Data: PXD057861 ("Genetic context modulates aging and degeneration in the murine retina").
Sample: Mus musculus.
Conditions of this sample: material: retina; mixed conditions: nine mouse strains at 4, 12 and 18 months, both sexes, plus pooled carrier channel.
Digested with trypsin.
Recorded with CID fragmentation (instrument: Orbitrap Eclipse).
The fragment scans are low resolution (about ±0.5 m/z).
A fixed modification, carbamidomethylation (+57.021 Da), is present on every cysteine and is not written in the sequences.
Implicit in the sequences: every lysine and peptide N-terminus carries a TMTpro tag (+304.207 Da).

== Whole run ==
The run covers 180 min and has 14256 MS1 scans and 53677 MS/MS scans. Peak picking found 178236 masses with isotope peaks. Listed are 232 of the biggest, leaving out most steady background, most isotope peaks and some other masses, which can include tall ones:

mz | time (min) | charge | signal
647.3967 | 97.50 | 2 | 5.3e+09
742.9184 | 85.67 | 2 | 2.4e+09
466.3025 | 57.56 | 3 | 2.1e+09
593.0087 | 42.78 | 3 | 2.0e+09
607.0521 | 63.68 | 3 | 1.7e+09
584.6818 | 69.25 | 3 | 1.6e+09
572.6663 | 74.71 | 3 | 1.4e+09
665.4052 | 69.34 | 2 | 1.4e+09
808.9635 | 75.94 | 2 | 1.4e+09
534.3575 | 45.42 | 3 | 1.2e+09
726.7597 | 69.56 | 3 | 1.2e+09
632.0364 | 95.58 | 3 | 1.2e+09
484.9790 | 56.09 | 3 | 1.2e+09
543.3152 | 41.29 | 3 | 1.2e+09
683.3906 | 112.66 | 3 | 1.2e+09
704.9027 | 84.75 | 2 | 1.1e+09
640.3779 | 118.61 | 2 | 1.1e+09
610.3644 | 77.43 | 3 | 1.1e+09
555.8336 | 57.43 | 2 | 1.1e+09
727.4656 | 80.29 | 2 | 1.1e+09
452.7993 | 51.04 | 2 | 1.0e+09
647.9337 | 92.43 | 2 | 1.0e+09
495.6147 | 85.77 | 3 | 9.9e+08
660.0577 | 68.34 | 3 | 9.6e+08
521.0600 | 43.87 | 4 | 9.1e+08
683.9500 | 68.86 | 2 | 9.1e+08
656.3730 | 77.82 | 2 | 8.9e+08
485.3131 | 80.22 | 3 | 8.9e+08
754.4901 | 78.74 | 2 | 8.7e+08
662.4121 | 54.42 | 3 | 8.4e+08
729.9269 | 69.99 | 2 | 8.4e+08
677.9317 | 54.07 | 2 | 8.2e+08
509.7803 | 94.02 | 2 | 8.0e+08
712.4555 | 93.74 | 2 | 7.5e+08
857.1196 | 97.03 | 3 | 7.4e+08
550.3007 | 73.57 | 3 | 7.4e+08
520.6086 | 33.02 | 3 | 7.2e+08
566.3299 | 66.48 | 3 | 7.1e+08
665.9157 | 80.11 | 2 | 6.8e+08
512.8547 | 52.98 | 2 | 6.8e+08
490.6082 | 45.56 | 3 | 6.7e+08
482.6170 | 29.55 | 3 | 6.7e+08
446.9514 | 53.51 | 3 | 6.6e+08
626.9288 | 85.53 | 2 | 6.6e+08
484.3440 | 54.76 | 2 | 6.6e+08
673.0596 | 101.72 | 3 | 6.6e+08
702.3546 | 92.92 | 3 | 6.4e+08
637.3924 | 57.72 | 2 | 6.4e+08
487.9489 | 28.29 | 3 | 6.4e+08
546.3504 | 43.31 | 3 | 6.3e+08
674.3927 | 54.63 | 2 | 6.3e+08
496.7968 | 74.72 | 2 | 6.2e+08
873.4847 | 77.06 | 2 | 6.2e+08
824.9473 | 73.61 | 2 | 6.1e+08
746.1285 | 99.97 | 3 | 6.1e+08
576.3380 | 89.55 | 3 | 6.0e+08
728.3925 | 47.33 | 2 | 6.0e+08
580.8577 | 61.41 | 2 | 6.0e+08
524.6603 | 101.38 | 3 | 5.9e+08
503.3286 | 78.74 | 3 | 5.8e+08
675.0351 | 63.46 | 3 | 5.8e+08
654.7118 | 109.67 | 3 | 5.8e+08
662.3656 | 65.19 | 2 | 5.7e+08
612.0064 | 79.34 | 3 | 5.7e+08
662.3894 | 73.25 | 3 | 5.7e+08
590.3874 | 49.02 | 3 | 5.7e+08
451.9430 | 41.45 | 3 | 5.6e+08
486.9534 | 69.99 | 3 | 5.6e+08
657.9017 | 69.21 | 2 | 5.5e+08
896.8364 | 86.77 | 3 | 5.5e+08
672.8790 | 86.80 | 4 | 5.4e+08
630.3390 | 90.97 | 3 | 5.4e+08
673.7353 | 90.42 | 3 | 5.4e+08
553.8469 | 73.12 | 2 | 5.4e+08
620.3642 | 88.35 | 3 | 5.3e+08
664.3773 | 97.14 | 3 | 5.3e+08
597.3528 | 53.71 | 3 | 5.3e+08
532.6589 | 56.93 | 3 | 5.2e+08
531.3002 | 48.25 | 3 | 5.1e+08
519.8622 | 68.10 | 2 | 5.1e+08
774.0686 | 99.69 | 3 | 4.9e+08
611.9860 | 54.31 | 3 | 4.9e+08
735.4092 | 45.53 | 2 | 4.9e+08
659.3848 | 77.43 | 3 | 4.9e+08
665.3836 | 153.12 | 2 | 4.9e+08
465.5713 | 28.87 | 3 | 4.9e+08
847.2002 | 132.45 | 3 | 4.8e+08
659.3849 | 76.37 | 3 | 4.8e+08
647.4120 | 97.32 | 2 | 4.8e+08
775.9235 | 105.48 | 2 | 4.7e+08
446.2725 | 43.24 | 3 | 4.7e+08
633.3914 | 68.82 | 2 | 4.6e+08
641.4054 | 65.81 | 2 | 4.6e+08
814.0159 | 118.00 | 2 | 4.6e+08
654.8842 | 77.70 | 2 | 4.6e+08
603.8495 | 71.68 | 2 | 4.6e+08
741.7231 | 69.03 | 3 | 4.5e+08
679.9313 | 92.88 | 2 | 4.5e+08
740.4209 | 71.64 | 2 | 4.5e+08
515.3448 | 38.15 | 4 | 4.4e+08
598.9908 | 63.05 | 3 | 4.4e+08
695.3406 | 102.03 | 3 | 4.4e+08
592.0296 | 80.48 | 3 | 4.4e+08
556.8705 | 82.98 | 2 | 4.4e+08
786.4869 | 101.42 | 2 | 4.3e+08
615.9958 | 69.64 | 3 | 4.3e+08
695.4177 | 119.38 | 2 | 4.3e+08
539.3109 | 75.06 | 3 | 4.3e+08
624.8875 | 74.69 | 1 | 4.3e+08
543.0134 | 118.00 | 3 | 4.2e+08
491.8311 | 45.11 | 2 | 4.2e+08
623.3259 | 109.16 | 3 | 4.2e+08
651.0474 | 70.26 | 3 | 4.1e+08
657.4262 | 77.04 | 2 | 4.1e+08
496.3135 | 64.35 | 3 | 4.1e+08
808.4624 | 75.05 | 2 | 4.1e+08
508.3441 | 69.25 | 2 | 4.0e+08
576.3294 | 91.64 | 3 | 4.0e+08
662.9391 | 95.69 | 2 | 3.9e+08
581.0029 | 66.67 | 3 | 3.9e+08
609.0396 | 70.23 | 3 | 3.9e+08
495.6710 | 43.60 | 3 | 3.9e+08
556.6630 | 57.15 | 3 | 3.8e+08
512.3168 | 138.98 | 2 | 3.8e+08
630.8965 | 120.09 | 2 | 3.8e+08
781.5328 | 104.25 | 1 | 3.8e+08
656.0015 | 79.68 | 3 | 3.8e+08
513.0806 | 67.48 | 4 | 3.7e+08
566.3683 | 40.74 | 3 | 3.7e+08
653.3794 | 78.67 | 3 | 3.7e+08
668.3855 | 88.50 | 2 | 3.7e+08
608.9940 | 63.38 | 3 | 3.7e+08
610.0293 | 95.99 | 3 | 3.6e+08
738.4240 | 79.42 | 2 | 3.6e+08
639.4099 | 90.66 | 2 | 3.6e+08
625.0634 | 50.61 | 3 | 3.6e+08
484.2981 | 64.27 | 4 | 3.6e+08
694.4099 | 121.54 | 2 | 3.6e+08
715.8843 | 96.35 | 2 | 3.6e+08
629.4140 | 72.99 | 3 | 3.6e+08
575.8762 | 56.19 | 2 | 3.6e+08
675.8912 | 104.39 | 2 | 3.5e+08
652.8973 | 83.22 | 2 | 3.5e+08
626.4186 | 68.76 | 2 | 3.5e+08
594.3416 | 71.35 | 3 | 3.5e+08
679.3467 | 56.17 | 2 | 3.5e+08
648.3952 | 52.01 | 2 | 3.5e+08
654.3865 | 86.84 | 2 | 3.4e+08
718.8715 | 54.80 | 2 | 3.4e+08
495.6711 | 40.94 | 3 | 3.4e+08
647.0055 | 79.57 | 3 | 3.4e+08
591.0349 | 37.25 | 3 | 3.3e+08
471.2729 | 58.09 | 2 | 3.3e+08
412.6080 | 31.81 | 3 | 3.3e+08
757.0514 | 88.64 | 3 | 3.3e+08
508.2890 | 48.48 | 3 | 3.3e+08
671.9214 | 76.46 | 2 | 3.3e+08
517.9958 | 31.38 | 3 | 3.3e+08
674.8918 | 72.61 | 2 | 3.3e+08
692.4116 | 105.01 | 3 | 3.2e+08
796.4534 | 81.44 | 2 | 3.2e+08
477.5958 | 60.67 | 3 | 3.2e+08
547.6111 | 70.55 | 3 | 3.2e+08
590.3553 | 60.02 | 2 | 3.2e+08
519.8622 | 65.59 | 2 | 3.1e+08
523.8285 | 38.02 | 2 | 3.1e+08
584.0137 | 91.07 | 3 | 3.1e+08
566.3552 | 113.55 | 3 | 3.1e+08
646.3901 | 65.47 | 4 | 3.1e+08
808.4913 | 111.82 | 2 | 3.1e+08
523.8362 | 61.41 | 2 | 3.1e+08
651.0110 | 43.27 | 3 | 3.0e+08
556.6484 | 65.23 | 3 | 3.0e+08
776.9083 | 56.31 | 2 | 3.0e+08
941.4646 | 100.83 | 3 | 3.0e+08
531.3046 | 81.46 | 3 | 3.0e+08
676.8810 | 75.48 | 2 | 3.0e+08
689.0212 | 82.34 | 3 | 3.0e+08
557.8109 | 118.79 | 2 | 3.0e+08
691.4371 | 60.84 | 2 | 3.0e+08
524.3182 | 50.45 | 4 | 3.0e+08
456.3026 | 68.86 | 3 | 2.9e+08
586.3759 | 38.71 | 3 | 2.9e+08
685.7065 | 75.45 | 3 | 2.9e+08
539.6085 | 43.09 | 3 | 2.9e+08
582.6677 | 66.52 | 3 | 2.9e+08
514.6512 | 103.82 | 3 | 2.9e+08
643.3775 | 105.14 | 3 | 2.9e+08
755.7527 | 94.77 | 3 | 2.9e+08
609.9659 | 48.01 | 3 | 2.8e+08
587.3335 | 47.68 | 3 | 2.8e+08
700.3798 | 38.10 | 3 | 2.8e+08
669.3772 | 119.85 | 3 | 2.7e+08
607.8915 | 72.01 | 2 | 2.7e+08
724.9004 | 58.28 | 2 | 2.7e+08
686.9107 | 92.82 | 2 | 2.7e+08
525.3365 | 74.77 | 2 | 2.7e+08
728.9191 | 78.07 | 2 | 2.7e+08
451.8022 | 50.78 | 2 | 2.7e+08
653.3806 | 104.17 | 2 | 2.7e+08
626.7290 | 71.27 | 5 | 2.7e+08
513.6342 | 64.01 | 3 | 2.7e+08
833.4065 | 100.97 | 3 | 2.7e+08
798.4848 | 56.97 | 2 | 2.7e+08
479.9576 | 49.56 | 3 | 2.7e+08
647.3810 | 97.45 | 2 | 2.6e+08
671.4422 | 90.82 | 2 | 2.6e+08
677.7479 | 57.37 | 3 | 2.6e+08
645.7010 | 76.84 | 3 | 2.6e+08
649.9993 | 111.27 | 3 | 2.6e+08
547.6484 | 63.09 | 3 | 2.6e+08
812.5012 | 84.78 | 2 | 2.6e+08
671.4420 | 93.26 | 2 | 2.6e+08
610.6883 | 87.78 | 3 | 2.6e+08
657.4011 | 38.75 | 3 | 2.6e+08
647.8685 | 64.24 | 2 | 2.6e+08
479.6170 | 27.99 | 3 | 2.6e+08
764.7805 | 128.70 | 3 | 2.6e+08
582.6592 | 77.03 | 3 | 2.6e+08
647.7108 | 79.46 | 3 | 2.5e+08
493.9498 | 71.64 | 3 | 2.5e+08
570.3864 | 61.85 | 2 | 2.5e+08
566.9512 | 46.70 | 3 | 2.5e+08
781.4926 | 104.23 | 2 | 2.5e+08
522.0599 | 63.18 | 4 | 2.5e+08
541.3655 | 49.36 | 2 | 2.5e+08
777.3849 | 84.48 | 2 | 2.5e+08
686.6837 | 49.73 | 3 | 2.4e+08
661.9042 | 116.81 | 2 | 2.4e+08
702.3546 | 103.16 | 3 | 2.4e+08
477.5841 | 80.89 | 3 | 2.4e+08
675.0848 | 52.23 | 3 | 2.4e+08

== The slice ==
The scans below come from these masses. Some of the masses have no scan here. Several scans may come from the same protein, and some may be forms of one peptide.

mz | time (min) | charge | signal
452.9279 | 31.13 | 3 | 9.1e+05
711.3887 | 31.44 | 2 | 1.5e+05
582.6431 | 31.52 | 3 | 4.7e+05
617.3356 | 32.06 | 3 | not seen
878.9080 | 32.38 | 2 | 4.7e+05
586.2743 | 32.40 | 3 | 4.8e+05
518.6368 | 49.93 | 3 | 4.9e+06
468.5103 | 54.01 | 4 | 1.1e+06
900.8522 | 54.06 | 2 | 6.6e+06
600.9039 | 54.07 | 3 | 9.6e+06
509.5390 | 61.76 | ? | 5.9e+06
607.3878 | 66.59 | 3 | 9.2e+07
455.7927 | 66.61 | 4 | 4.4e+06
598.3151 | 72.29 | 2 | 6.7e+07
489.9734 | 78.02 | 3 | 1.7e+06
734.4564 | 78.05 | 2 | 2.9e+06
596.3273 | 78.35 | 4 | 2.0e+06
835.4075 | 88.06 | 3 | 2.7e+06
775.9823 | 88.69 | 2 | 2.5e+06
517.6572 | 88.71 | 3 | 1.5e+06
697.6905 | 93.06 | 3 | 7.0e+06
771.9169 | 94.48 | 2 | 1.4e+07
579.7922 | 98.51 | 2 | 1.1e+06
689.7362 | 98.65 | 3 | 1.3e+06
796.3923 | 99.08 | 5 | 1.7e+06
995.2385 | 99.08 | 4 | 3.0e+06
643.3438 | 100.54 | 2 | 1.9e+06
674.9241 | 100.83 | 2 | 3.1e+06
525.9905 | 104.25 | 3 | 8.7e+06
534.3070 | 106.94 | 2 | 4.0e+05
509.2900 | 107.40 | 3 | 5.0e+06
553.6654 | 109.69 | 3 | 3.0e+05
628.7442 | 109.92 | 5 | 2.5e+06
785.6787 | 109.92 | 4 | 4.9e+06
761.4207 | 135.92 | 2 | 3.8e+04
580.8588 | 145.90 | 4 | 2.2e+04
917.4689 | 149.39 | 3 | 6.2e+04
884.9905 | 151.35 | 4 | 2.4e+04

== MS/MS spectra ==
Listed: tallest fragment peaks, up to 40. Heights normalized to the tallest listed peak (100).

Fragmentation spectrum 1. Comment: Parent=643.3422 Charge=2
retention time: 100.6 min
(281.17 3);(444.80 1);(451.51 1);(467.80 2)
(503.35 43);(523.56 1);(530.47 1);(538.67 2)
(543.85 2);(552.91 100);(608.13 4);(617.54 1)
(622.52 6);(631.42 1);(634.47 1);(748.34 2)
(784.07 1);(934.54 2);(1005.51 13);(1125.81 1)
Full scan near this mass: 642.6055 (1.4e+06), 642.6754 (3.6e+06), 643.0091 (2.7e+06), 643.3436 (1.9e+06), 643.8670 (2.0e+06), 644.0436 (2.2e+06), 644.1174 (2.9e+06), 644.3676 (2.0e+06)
Labelled peaks: y2 281.17 | b6 934.54 | b7 1005.51
Interpretation: VEGGTWAVY (85%); else none of these (15%)

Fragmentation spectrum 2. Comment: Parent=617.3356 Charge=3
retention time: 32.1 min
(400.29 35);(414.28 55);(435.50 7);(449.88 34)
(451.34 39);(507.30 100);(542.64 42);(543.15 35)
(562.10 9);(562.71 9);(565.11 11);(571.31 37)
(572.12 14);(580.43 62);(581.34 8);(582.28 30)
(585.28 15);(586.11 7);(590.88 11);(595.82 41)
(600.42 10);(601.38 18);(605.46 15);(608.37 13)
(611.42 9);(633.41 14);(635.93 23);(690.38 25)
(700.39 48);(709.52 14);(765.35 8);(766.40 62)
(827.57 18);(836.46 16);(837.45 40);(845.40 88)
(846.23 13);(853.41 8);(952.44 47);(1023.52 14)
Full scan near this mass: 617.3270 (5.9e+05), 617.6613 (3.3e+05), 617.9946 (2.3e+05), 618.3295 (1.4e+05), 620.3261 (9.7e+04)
Labelled peaks: y1 451.34 | y2 580.43 | y3 709.52 | y4 766.40 | y5 837.45 | y6 952.44 | y7 1023.52 | b3 633.41 | b4 690.38 | b5 827.57 | b5²⁺ 414.28 | b6²⁺ 449.88 | b7²⁺ 507.30 | b8²⁺ 542.64 | b9²⁺ 571.31 | b10²⁺ 635.93 | b11²⁺ 700.39 | y9-H2O²⁺ 600.42 | a3 605.46 | precursor-H2O³⁺ 611.42
Interpretation: TVQGHADAGEEK (99%)

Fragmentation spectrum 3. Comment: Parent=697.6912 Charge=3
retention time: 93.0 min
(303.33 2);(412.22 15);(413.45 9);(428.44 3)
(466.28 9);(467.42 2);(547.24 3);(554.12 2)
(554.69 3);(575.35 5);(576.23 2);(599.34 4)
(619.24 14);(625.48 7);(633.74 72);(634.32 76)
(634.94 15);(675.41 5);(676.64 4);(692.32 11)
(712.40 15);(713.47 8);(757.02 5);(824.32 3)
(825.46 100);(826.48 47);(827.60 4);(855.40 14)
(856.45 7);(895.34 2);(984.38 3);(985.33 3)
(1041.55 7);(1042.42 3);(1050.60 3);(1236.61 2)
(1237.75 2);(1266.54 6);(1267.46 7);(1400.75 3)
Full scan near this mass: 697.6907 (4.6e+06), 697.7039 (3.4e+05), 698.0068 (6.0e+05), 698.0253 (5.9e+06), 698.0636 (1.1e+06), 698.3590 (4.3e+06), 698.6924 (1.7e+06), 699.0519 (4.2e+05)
Labelled peaks: y3 466.28 | y5 692.32 | y6 855.40 | y6²⁺ 428.44 | y7 984.38 | y8 1041.55 | y10 1266.54 | y10²⁺ 633.74 | b2 599.34 | b3 712.40 | b4 825.46 | b6 1050.60 | b8 1236.61 | b8²⁺ 619.24 | y3 M+1 467.42 | b3 M+1 713.47 | b4 M+1 826.48 | y6 M+1 856.45 | y8 M+1 1042.42
Interpretation: MYILPQGEYPEYQR (99%)

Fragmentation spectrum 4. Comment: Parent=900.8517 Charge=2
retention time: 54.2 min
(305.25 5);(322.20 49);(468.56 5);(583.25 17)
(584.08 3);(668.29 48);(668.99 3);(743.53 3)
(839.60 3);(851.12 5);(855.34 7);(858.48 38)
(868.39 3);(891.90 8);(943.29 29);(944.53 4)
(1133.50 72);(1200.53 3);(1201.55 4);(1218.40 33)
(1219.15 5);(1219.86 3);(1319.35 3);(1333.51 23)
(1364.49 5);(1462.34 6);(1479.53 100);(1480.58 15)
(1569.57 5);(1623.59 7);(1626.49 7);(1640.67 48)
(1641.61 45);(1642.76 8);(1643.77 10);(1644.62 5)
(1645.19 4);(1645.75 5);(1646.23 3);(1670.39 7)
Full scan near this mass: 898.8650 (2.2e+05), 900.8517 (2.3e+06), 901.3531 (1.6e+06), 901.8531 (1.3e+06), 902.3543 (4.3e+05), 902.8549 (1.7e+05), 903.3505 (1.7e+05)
Labelled peaks: y2 322.20 | y5 668.29 | y7 943.29 | y9 1218.40 | y10 1333.51 | b2 583.25 | b3 743.53 | b4 858.48 | b6 1133.50 | b8 1364.49 | b9 1479.53 | b10 1626.49 | y2-NH3 305.25 | y9-H2O 1200.53 | y9-NH3 1201.55 | precursor-H2O²⁺ 891.90 | b2 M+1 584.08 | b9 M+1 1480.58
Interpretation: YDCDCDCADFR (99%)

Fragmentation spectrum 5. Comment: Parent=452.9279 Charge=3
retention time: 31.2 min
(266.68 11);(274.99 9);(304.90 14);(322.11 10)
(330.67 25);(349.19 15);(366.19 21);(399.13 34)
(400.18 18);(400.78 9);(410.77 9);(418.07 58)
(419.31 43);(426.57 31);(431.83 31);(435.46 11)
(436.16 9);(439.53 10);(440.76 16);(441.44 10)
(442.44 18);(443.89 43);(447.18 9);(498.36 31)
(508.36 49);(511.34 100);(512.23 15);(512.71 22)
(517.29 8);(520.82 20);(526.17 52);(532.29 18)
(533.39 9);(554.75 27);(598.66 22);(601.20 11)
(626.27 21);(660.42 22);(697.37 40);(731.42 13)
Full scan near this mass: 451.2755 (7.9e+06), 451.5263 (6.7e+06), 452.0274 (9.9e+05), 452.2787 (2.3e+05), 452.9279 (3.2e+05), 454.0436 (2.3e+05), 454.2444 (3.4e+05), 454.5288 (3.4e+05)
Labelled peaks: y3 399.13 | y4 498.36 | y5 626.27 | y6 697.37 | y6²⁺ 349.19 | b2 532.29 | b3 660.42 | b4 731.42 | b4²⁺ 366.19 | precursor-H2O³⁺ 447.18
Interpretation: NLQAQVSHR (99%)

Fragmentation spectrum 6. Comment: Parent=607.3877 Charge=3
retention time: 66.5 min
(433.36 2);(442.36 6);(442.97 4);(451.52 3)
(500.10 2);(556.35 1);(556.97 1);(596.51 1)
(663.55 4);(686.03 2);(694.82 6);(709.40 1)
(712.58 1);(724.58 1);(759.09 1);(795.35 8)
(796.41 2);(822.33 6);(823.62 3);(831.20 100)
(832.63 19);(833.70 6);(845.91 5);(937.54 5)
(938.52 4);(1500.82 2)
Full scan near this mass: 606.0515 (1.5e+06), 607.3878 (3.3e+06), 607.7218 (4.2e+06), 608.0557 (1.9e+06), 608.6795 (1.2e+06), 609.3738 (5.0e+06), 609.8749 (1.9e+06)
Labelled peaks: y1 451.52 | y2²⁺ 442.36 | y3²⁺ 500.10 | y6²⁺ 694.82 | b4 822.33 | b5 937.54 | b5 M+1 938.52
Interpretation: QYLLDKK (90%)

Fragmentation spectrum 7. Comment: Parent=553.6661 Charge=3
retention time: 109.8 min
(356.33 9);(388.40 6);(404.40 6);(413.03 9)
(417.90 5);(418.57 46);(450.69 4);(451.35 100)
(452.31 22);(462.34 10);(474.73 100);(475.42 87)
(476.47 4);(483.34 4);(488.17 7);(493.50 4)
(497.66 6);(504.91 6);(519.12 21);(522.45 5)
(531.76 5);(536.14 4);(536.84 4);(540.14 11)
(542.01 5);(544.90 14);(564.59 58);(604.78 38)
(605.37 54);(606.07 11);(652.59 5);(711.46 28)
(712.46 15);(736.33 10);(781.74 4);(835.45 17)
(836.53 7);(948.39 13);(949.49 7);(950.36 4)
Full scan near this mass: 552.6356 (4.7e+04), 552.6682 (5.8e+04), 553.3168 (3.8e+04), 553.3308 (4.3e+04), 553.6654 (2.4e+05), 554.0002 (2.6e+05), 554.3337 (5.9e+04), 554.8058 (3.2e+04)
Labelled peaks: y1 451.35 | y2 564.59 | y3 711.46 | y3²⁺ 356.33 | y4²⁺ 413.03 | y5²⁺ 462.34 | y6²⁺ 519.12 | b4 736.33 | b5 835.45 | b5²⁺ 418.57 | b6 948.39 | b6²⁺ 474.73 | b8²⁺ 604.78 | y1 M+1 452.31 | y3 M+1 712.46 | b5 M+1 836.53 | b6 M+1 949.49
Interpretation: MDANVLFLK (99%)

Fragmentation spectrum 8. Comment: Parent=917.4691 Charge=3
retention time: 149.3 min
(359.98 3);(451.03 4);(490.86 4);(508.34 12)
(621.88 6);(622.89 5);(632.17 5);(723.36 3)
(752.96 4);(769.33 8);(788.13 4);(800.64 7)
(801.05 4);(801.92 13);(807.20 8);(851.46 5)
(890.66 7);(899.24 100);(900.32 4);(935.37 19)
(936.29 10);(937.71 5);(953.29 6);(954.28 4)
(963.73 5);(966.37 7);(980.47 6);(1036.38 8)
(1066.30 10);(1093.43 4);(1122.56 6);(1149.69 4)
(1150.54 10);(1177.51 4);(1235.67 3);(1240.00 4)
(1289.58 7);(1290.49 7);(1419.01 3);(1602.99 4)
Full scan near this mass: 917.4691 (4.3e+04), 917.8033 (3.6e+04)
Labelled peaks: y6 980.47 | y6²⁺ 490.86 | y8 1150.54 | y12²⁺ 752.96 | y13²⁺ 801.92 | y15²⁺ 899.24 | b5 953.29 | b12²⁺ 801.05 | b17²⁺ 1036.38 | b5-H2O 935.37 | b5-H2O M+1 936.29 | b5 M+1 954.28
Interpretation: CPQ[Deamidated]DM[Oxidation]PVPPGSLVAADDVEK (60%); else PMSPM[Oxidation]QYARSGLGTAEMNGK (5%); else none of these (35%)

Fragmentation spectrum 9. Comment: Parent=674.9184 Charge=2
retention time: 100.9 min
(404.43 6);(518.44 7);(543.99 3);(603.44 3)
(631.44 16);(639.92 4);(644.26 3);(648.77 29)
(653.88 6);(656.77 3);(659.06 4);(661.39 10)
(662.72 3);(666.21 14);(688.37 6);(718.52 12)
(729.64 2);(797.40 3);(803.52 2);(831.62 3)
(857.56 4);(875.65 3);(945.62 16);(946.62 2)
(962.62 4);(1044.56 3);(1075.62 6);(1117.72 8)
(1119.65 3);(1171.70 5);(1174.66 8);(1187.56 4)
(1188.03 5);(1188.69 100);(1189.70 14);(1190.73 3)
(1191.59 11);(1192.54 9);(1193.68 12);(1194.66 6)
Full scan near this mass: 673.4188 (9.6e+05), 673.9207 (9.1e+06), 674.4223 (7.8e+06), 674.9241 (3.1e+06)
Labelled peaks: y6 718.52 | y7 831.62 | y8 945.62 | b1 404.43 | b2 518.44 | b3 631.44 | b6 962.62 | b7 1075.62 | b8 1174.66 | precursor-H2O²⁺ 666.21 | y8 M+1 946.62
Interpretation: VNIPSFIVR (99%)

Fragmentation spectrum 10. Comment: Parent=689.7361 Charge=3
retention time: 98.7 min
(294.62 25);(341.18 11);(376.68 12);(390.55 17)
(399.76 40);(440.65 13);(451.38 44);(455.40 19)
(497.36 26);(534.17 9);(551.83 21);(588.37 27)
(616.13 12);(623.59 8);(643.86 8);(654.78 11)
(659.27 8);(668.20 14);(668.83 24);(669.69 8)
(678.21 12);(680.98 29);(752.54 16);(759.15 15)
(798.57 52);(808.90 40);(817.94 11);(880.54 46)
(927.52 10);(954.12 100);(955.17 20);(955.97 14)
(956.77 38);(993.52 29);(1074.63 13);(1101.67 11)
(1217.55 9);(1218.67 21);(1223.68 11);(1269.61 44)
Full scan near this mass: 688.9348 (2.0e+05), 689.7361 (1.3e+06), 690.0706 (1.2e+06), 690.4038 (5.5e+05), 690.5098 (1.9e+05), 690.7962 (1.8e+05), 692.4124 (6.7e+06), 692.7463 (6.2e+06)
Labelled peaks: y1 451.38 | y2 588.37 | y2²⁺ 294.62 | y4 798.57 | y4²⁺ 399.76 | y5 927.52 | y6 1074.63 | b2 534.17 | b4 752.54 | b5 880.54 | b6 993.52 | b6²⁺ 497.36 | b8 1269.61 | b11²⁺ 808.90
Interpretation: TQFAQIFEPLHK (99%)

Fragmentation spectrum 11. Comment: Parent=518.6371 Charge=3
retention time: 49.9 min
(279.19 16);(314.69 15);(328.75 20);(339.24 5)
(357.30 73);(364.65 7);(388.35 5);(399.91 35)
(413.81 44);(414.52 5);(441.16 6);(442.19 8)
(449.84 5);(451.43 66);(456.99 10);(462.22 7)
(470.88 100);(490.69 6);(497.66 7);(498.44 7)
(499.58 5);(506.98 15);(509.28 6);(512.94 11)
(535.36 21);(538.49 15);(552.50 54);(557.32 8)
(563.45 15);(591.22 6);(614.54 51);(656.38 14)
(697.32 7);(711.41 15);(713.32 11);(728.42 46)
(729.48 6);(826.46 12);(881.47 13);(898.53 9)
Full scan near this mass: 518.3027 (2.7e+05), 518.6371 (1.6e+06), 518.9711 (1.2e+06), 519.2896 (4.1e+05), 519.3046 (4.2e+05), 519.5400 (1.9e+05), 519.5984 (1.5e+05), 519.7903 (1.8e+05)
Labelled peaks: y1 451.43 | y2 614.54 | y3 728.42 | y3²⁺ 364.65 | y5 898.53 | y5²⁺ 449.84 | b1 442.19 | b2 557.32 | b2²⁺ 279.19 | b3 656.38 | b3²⁺ 328.75 | b4 713.32 | b4²⁺ 357.30 | b5 826.46 | b5²⁺ 413.81 | b6²⁺ 470.88 | b7²⁺ 552.50 | y3-NH3 711.41 | y5-NH3 881.47 | precursor-H2O³⁺ 512.94 | y3 M+1 729.48
Interpretation: HDVGLNYK (99%)

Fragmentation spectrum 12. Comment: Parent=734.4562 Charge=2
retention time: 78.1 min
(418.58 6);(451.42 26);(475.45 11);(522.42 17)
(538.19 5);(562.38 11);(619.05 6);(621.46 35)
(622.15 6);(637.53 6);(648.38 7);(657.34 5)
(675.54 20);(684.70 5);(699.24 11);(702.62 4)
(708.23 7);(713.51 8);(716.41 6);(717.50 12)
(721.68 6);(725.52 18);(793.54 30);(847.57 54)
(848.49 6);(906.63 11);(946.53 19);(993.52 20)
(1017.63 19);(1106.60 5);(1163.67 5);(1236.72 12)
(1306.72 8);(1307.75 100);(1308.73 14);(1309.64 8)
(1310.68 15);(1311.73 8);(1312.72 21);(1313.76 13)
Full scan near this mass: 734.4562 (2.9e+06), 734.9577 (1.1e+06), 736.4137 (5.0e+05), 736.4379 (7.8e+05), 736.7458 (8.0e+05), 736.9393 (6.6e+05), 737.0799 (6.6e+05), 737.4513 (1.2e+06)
Labelled peaks: y1 451.42 | y2 522.42 | y3 621.46 | y5 793.54 | y6 906.63 | y7 993.52 | y8 1106.60 | b2 475.45 | b3 562.38 | b4 675.54 | b6 847.57 | b7 946.53 | b8 1017.63 | b4-H2O 657.34 | precursor-H2O²⁺ 725.52 | b6 M+1 848.49
Interpretation: GLSIGDVAK (85%); else GISIGDVAK (15%)

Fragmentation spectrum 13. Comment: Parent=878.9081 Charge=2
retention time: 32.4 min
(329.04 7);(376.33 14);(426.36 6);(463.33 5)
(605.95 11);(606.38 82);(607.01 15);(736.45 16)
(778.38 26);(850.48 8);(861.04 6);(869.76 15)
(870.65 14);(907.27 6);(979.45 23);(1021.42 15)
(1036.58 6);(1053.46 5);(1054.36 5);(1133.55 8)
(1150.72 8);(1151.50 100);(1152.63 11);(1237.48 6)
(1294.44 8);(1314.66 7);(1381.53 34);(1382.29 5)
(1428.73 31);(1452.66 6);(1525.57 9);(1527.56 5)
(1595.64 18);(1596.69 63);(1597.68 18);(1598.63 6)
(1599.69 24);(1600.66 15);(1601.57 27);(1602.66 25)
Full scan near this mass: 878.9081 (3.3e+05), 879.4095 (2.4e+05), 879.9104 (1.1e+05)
Labelled peaks: y3 329.04 | y5 606.38 | y7 778.38 | y8 907.27 | y9 1021.42 | y10 1150.72 | y11 1237.48 | y12 1294.44 | y13 1381.53 | b1 376.33 | b2 463.33 | b5 736.45 | b6 850.48 | b7 979.45 | b8 1036.58 | b9 1151.50 | b10 1314.66 | b11 1428.73 | b12 1525.57 | y4-NH3 426.36 | precursor-H2O²⁺ 869.76 | b9 M+1 1152.63
Interpretation: ASGSENEGDYNPGR (99%)

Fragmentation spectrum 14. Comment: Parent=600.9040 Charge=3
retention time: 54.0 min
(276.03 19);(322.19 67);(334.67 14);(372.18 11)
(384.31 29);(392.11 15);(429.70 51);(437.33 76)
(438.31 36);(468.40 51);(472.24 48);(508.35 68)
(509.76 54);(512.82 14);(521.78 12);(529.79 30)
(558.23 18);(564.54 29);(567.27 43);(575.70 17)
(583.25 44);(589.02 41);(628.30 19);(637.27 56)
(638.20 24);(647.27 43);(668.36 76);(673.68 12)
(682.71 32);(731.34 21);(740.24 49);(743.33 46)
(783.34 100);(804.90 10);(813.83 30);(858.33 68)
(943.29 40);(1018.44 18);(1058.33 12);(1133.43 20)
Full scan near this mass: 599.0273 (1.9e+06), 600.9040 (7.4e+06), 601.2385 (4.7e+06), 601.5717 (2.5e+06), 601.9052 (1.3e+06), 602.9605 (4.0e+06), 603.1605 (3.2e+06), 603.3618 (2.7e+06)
The same neutral mass as scan 4, at another charge and at about the same time. The peaks in common include scan 4's b2, b3, b4, b6, y2, y5 and y7.
Labelled peaks: y2 322.19 | y3 437.33 | y4 508.35 | y5 668.36 | y5²⁺ 334.67 | y6 783.34 | y6²⁺ 392.11 | y7 943.29 | y7²⁺ 472.24 | y8 1058.33 | y8²⁺ 529.79 | b1 468.40 | b2 583.25 | b3 743.33 | b3²⁺ 372.18 | b4 858.33 | b5 1018.44 | b5²⁺ 509.76 | b6 1133.43 | b6²⁺ 567.27 | b7²⁺ 647.27 | b8²⁺ 682.71 | b9²⁺ 740.24 | b10²⁺ 813.83 | b6-H2O²⁺ 558.23 | b8-H2O²⁺ 673.68 | b9-H2O²⁺ 731.34 | b10-H2O²⁺ 804.90
Interpretation: YDCDCDCADFR (99%)

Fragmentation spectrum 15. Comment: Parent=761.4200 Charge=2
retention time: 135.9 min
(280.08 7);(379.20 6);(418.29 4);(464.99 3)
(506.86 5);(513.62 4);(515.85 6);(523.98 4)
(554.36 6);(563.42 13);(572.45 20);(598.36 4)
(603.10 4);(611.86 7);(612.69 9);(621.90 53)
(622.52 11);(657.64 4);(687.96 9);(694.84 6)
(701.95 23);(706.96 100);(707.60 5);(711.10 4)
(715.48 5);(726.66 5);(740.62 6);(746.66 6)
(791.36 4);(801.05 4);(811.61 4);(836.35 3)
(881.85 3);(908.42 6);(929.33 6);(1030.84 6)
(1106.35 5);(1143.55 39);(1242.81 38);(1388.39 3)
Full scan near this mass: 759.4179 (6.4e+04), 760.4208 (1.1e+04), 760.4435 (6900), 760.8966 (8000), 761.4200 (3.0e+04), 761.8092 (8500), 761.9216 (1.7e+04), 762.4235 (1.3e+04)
Labelled peaks: y2 280.08 | y3 379.20 | y7 908.42 | b1 418.29 | b6 1030.84 | b7 1143.55 | b8 1242.81
Interpretation: LPVWETIVCT (99%)

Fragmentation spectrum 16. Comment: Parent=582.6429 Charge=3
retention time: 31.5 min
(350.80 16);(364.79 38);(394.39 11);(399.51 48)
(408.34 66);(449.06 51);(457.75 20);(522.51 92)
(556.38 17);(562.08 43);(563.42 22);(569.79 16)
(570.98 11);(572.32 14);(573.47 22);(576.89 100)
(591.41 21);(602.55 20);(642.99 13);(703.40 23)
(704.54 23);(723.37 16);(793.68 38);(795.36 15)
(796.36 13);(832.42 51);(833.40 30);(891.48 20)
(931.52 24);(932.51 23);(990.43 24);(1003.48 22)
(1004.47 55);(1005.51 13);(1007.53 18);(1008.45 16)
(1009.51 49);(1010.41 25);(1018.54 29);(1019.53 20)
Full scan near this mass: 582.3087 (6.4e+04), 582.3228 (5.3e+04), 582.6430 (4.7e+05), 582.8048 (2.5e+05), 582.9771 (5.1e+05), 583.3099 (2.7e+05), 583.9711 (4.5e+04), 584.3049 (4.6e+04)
Labelled peaks: y6 703.40 | y7 832.42 | y8 931.52 | y9 1018.54 | b3 591.41 | b4²⁺ 364.79 | b5²⁺ 408.34 | b7²⁺ 522.51 | b9²⁺ 642.99 | y5-H2O 572.32 | a3 563.42 | precursor-H2O³⁺ 576.89 | y7 M+1 833.40 | y9 M+1 1019.53
Interpretation: QGTHSVEIQEASR (99%)

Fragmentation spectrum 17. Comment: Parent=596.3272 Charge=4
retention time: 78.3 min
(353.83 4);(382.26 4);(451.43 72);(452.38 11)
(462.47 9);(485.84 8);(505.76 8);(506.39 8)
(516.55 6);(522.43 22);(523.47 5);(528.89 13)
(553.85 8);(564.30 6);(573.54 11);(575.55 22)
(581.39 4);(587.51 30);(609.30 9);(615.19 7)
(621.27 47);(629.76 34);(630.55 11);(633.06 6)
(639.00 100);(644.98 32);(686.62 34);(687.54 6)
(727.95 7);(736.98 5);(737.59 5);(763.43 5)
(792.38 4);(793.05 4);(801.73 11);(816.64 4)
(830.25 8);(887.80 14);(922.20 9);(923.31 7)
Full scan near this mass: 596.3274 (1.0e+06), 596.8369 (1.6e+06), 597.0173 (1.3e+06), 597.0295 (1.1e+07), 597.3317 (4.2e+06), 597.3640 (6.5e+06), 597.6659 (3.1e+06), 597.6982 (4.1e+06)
Labelled peaks: y1 451.43 | y2 522.43 | y3 609.30 | y7²⁺ 506.39 | b7²⁺ 573.54 | b8²⁺ 629.76 | b9²⁺ 686.62 | b10²⁺ 736.98 | b11²⁺ 801.73 | b12²⁺ 830.25 | b13²⁺ 887.80 | y5-H2O 763.43 | b14-H2O²⁺ 922.20 | y1 M+1 452.38 | y2 M+1 523.47
Interpretation: HSLECTLILTEGDSAK (99%)

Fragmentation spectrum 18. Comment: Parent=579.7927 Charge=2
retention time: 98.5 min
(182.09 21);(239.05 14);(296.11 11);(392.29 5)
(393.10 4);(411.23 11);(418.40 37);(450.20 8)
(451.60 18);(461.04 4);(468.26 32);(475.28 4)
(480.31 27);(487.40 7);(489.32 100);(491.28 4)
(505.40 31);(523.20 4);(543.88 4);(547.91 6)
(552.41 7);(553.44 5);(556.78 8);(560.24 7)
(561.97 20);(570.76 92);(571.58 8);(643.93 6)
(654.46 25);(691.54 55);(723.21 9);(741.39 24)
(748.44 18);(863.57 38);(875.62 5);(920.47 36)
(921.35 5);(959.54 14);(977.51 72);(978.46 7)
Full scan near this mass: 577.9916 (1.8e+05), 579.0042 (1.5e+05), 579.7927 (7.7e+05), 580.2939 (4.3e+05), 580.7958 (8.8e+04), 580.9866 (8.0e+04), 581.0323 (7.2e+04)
Labelled peaks: y1 182.09 | y2 239.05 | y3 296.11 | y4 411.23 | y5 468.26 | y6 654.46 | y7 741.39 | b1 418.40 | b2 505.40 | b3 691.54 | b4 748.44 | b5 863.57 | b6 920.47 | b7 977.51 | y5-H2O 450.20 | y7-H2O 723.21 | b2-H2O 487.40 | b7-H2O 959.54 | precursor-H2O²⁺ 570.76 | b6 M+1 921.35 | b7 M+1 978.46
Interpretation: LSWGDGGY (99%)

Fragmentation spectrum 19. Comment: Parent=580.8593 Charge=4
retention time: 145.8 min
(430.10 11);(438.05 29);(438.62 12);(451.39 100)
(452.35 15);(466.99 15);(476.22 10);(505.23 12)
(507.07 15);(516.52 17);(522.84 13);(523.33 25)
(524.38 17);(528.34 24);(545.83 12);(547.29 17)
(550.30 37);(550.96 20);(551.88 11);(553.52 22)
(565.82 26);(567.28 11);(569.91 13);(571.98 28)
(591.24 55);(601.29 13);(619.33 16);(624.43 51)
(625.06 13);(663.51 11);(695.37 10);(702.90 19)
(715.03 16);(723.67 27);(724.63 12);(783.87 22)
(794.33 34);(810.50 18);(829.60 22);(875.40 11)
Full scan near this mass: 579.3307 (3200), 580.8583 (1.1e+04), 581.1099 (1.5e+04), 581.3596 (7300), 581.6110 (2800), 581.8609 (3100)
Labelled peaks: y1 451.39 | y2 550.30 | y3 663.51 | y12²⁺ 723.67 | b5 875.40 | b13²⁺ 794.33 | b14²⁺ 829.60 | b2-H2O 528.34 | y1 M+1 452.35
Interpretation: LQESLGQSAAIIAALVK (90%)

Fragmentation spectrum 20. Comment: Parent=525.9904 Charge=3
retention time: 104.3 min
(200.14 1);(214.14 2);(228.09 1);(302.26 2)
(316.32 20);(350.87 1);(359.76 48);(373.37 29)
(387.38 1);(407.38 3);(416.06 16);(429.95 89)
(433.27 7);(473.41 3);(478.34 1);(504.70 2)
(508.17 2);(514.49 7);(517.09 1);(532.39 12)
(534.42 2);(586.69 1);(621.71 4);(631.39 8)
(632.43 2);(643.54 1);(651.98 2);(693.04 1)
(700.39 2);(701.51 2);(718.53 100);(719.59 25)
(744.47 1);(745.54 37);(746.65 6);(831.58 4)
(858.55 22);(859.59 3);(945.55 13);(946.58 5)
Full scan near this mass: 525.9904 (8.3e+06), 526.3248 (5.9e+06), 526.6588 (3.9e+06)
Against scan 9, the neutral mass is about 227.13 Da heavier. Shared peaks include that scan's y6, y7 and y8. Shifted by that mass: scan 9's b1 to 631.39 (b3 here), b2 to 745.54 (b4 here), b3 to 858.55 (b5 here).
Labelled peaks: y6 718.53 | y6²⁺ 359.76 | y7 831.58 | y7²⁺ 416.06 | y8 945.55 | y8²⁺ 473.41 | b1 433.27 | b2 532.39 | b3 631.39 | b3²⁺ 316.32 | b4 745.54 | b4²⁺ 373.37 | b5 858.55 | b5²⁺ 429.95 | y7-H2O²⁺ 407.38 | b3 M+1 632.43 | y6 M+1 719.59 | b4 M+1 746.65 | b5 M+1 859.59 | y8 M+1 946.58
Interpretation: QVVNIPSFIVR (99%)

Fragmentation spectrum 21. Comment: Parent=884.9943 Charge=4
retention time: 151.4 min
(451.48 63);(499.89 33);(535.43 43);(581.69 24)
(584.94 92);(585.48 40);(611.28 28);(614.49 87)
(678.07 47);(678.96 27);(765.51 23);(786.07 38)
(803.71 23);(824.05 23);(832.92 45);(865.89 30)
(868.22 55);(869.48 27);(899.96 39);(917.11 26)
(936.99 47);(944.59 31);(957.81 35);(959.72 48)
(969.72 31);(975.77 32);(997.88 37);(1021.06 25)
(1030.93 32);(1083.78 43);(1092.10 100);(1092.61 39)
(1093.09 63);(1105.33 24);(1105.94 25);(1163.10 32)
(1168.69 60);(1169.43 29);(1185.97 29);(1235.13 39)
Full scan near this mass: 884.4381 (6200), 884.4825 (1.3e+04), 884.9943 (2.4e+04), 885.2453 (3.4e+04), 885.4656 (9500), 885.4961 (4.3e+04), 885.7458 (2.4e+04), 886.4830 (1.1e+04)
Labelled peaks: y1 451.48 | y2 614.49 | y14²⁺ 936.99 | y17²⁺ 1092.10 | y19²⁺ 1235.13 | b8 1168.69
Interpretation: IQPQQVAVWPTLVDINSLDSLTEAYK (90%)

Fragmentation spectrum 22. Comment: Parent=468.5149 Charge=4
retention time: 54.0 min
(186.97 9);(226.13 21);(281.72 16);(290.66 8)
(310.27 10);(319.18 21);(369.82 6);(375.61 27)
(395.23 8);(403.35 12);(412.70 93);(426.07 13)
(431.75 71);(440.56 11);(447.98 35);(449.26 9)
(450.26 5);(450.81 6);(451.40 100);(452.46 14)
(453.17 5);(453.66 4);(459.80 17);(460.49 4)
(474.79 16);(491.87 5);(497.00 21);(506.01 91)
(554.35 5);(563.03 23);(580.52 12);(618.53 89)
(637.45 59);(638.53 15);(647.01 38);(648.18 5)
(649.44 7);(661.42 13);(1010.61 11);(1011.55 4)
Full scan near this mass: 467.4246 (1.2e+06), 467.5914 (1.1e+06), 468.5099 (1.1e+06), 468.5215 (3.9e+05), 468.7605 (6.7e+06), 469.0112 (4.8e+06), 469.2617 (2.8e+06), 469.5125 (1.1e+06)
Labelled peaks: none
Interpretation: not identified

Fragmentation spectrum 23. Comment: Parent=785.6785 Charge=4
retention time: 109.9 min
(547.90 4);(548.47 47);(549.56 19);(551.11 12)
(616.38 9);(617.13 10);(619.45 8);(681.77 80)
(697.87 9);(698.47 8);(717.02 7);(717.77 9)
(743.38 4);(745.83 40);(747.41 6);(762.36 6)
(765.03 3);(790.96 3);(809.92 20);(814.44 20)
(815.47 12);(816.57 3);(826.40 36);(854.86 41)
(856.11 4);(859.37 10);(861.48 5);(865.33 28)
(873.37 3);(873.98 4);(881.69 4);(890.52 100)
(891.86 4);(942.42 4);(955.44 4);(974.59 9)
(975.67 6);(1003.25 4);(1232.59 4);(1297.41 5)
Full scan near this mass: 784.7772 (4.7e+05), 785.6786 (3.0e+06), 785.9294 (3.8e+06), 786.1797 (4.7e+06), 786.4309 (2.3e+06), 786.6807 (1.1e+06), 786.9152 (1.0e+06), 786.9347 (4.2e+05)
Labelled peaks: y2 548.47 | y3 619.45 | y4 747.41 | y12²⁺ 681.77 | y13²⁺ 717.02 | y14²⁺ 745.83 | y16²⁺ 809.92 | y17²⁺ 873.37 | b5 861.48 | b6 974.59 | b9²⁺ 616.38 | b10²⁺ 697.87 | b13²⁺ 826.40 | b14²⁺ 854.86 | y2 M+1 549.56 | b6 M+1 975.67
Interpretation: VCSPIISGLYQGAGAPGAGGFGAQAPK (90%)

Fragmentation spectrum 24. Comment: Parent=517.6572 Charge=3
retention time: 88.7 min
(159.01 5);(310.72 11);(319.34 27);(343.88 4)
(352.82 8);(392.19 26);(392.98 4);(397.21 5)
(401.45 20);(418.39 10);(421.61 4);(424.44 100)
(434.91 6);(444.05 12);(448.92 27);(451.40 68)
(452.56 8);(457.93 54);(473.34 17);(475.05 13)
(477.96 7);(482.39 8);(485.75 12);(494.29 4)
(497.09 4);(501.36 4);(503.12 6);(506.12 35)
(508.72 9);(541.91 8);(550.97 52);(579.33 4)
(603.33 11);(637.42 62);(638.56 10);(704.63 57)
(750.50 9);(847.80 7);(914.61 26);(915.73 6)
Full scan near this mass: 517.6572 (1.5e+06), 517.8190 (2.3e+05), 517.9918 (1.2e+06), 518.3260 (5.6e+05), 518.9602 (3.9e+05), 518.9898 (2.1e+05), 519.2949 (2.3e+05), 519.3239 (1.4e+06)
Labelled peaks: y1 451.40 | y2 637.42 | y2²⁺ 319.34 | y3 750.50 | y4 847.80 | y4²⁺ 424.44 | y5²⁺ 475.05 | b3 603.33 | b4 704.63 | b4²⁺ 352.82 | b5²⁺ 401.45 | b6 914.61 | b6²⁺ 457.93 | b7²⁺ 550.97 | b4-H2O²⁺ 343.88 | b5-H2O²⁺ 392.19 | b6-H2O²⁺ 448.92 | b7-H2O²⁺ 541.91 | imm W 159.01 | y1 M+1 452.56 | y2 M+1 638.56 | b6 M+1 915.73
Interpretation: GLQTPIWK (99%)

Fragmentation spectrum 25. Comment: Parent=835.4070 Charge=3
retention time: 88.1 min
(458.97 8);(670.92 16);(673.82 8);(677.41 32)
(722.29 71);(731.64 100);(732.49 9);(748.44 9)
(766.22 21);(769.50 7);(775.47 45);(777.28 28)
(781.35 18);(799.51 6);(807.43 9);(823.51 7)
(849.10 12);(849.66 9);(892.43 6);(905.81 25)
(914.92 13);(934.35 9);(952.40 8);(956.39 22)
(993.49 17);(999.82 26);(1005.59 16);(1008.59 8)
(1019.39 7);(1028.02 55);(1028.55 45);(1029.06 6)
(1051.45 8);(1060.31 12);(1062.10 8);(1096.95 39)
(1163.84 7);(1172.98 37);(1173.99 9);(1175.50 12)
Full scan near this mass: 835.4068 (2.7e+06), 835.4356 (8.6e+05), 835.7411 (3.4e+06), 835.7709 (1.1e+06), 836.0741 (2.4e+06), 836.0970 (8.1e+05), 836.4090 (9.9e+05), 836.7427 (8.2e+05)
Labelled peaks: y8 952.40 | y18²⁺ 1051.45 | b5 748.44 | b7 1005.59 | b14²⁺ 956.39 | b15²⁺ 999.82 | b16²⁺ 1028.02 | b17²⁺ 1096.95 | b17³⁺ 731.64 | b18³⁺ 775.47 | b6 or y8-H2O 934.35
Interpretation: VEGGTWAVYERPNFSGHMY (99%)

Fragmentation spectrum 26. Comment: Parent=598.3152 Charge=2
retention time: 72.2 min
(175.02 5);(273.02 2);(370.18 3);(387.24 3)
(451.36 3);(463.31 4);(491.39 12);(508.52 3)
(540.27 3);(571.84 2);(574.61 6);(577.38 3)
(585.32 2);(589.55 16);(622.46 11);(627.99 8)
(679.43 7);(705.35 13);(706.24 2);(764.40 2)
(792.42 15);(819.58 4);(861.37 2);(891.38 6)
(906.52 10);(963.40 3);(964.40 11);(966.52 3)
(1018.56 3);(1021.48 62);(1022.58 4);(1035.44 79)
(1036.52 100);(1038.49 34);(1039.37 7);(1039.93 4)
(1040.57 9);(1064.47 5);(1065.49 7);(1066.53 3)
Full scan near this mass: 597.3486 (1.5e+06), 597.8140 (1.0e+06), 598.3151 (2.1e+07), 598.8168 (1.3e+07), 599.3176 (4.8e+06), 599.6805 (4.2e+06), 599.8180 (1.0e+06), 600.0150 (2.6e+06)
Labelled peaks: y1 175.02 | y6 705.35 | b1 491.39 | b2 622.46 | b3 679.43 | b4 792.42 | b5 906.52 | b6 1021.48 | y2-NH3 273.02 | y3-NH3 387.24 | a1 463.31 | precursor-H2O²⁺ 589.55 | y6 M+1 706.24 | b6 M+1 1022.58
Interpretation: WMGLNDR (99%)

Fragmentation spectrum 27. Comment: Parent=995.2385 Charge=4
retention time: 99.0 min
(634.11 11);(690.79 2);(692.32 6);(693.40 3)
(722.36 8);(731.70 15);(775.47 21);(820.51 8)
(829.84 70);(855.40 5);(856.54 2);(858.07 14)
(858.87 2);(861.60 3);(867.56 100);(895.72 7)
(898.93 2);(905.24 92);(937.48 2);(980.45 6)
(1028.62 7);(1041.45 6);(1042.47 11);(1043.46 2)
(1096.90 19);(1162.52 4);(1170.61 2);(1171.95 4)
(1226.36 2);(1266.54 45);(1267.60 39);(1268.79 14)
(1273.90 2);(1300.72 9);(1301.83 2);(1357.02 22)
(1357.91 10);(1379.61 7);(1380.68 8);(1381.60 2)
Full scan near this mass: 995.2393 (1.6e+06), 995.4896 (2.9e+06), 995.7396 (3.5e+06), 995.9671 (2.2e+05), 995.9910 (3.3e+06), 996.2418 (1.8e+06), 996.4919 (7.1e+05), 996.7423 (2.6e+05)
Compared with scan 25, this peptide measures about 1473.73 Da heavier. The peaks in common include that scan's b17²⁺, b17³⁺ and b18³⁺.
Labelled peaks: y5 692.32 | y6 855.40 | y8 1041.45 | y10 1266.54 | y11 1379.61 | b17²⁺ 1096.90 | b17³⁺ 731.70 | b18²⁺ 1162.52 | b18³⁺ 775.47 | b19³⁺ 829.84 | b20³⁺ 867.56 | b21²⁺ 1357.02 | b21³⁺ 905.24 | y5 M+1 693.40 | y6 M+1 856.54 | y11 M+1 1380.68
Interpretation: VEGGTWAVYERPNFSGHMYILPQGEYPEYQR (90%)

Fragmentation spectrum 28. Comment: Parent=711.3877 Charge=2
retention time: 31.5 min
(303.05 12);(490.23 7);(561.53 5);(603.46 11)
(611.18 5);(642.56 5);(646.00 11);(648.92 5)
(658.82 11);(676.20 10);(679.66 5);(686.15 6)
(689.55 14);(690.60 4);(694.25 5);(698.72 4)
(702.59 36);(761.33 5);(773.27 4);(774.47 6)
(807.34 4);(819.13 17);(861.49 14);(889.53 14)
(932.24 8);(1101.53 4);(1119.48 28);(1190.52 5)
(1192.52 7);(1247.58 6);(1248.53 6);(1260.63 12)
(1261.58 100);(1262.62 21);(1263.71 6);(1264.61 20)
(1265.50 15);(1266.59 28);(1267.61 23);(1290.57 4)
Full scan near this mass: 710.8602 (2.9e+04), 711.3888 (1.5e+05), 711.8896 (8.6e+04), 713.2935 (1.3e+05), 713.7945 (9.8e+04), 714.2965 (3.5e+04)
Labelled peaks: y2 303.05 | y6 774.47 | y7 861.49 | y8 932.24 | b2 490.23 | b3 561.53 | b5 761.33 | b6 889.53 | b8 1119.48 | b9 1247.58 | b8-H2O 1101.53 | precursor-H2O²⁺ 702.59
Interpretation: GQASLQTEQR (99%)

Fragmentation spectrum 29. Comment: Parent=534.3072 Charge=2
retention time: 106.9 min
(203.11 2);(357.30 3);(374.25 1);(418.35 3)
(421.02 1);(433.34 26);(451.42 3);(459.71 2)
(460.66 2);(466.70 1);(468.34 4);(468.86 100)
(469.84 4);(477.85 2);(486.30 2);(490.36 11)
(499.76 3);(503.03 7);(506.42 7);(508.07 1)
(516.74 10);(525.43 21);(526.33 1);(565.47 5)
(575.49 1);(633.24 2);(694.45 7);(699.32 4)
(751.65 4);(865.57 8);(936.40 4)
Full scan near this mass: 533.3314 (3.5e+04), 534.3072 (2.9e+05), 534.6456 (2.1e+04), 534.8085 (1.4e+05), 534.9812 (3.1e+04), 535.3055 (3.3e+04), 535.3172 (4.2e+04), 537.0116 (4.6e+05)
Labelled peaks: y2 203.11 | b1 418.35 | b2 565.47 | b3 694.45 | b4 751.65 | b5 865.57 | b6 936.40 | y4-NH3 357.30 | y5-NH3 486.30 | precursor-H2O²⁺ 525.43
Interpretation: LFEGNAL (99%)

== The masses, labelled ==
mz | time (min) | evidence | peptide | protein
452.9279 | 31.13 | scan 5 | NLQAQVSHR | Acox1
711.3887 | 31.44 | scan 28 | GQASLQTEQR | Rp1l1
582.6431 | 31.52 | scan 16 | QGTHSVEIQEASR | Rp1l1
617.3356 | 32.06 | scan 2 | TVQGHADAGEEK | Grifin
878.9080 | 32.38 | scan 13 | ASGSENEGDYNPGR | Top2b
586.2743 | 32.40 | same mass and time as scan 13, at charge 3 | ASGSENEGDYNPGR | Top2b
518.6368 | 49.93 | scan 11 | HDVGLNYK | Ndrg2
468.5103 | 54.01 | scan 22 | unknown | -
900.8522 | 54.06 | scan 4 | YDCDCDCADFR | Crygs
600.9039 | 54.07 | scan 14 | YDCDCDCADFR | Crygs
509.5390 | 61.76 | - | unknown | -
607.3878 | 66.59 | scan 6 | QYLLDKK | Crygs
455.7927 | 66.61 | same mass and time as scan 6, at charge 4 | QYLLDKK | Crygs
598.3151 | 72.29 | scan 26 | WMGLNDR | Crygs
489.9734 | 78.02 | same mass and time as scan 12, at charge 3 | GLSIGDVAK | Hmgb1 (or a close relative)
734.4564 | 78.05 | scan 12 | GLSIGDVAK | Hmgb1 (or a close relative)
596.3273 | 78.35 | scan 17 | HSLECTLILTEGDSAK | Top2b
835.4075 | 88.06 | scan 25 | VEGGTWAVYERPNFSGHMY | Crygs
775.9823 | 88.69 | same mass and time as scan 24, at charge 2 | GLQTPIWK | Fuom
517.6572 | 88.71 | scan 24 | GLQTPIWK | Fuom
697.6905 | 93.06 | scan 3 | MYILPQGEYPEYQR | Crygs
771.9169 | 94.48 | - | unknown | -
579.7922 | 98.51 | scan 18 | LSWGDGGY | Grifin
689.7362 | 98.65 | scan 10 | TQFAQIFEPLHK | Pds5b
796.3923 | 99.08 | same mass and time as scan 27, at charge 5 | VEGGTWAVYERPNFSGHMYILPQGEYPEYQR | Crygs
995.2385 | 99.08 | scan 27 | VEGGTWAVYERPNFSGHMYILPQGEYPEYQR | Crygs
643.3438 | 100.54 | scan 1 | VEGGTWAVY | Crygs
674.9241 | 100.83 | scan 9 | VNIPSFIVR | Rps9
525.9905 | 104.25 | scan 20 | QVVNIPSFIVR | Rps9
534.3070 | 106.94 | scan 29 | LFEGNAL | Rps9
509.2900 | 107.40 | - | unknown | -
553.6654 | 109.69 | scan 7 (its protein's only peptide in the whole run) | MDANVLFLK | Sult4a1 (rests on one peptide)
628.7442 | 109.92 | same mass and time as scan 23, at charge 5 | VCSPIISGLYQGAGAPGAGGFGAQAPK | Hspa1a
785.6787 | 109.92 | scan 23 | VCSPIISGLYQGAGAPGAGGFGAQAPK | Hspa1a
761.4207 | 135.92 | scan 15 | LPVWETIVCT | Aip
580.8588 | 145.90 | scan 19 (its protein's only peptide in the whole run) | LQESLGQSAAIIAALVK | Crppa (rests on one peptide)
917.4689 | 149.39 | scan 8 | CPQ[Deamidated]DM[Oxidation]PVPPGSLVAADDVEK (uncertain) | Rp1l1, if the peptide is right
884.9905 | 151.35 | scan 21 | IQPQQVAVWPTLVDINSLDSLTEAYK | Acox1

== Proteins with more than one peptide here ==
- Scans 1, 3, 4, 6, 14, 25, 26 and 27: 7 peptides of Gamma-crystallin S (Crygs, O35486). These scans cover residues 21-31, 42-79 and 149-155 of its 178 residues.
- Scans 2 and 18: 2 peptides of Grifin (Grifin, Q9D1U0). These scans cover residues 20-31 and 137-144 of its 144 residues.
- Scans 5 and 21: 2 peptides of Peroxisomal acyl-coenzyme A oxidase 1 (Acox1, Q9R0H0). These scans cover residues 463-488 and 501-509 of its 661 residues.
- Scans 9, 20 and 29: 3 peptides of Small ribosomal subunit protein uS4 (Rps9, Q6ZWN5). These scans cover residues 71-77 and 140-150 of its 194 residues.
- Scans 13 and 17: 2 peptides of DNA topoisomerase 2-beta (Top2b, Q64511). These scans cover residues 460-475 and 1536-1549 of its 1612 residues.
- Scans 16 and 28: 2 peptides of Retinitis pigmentosa 1-like 1 protein (Rp1l1, Q8CGM2). These scans cover residues 1475-1484 and 1691-1703 of its 1859 residues. Scan 8 may belong here too.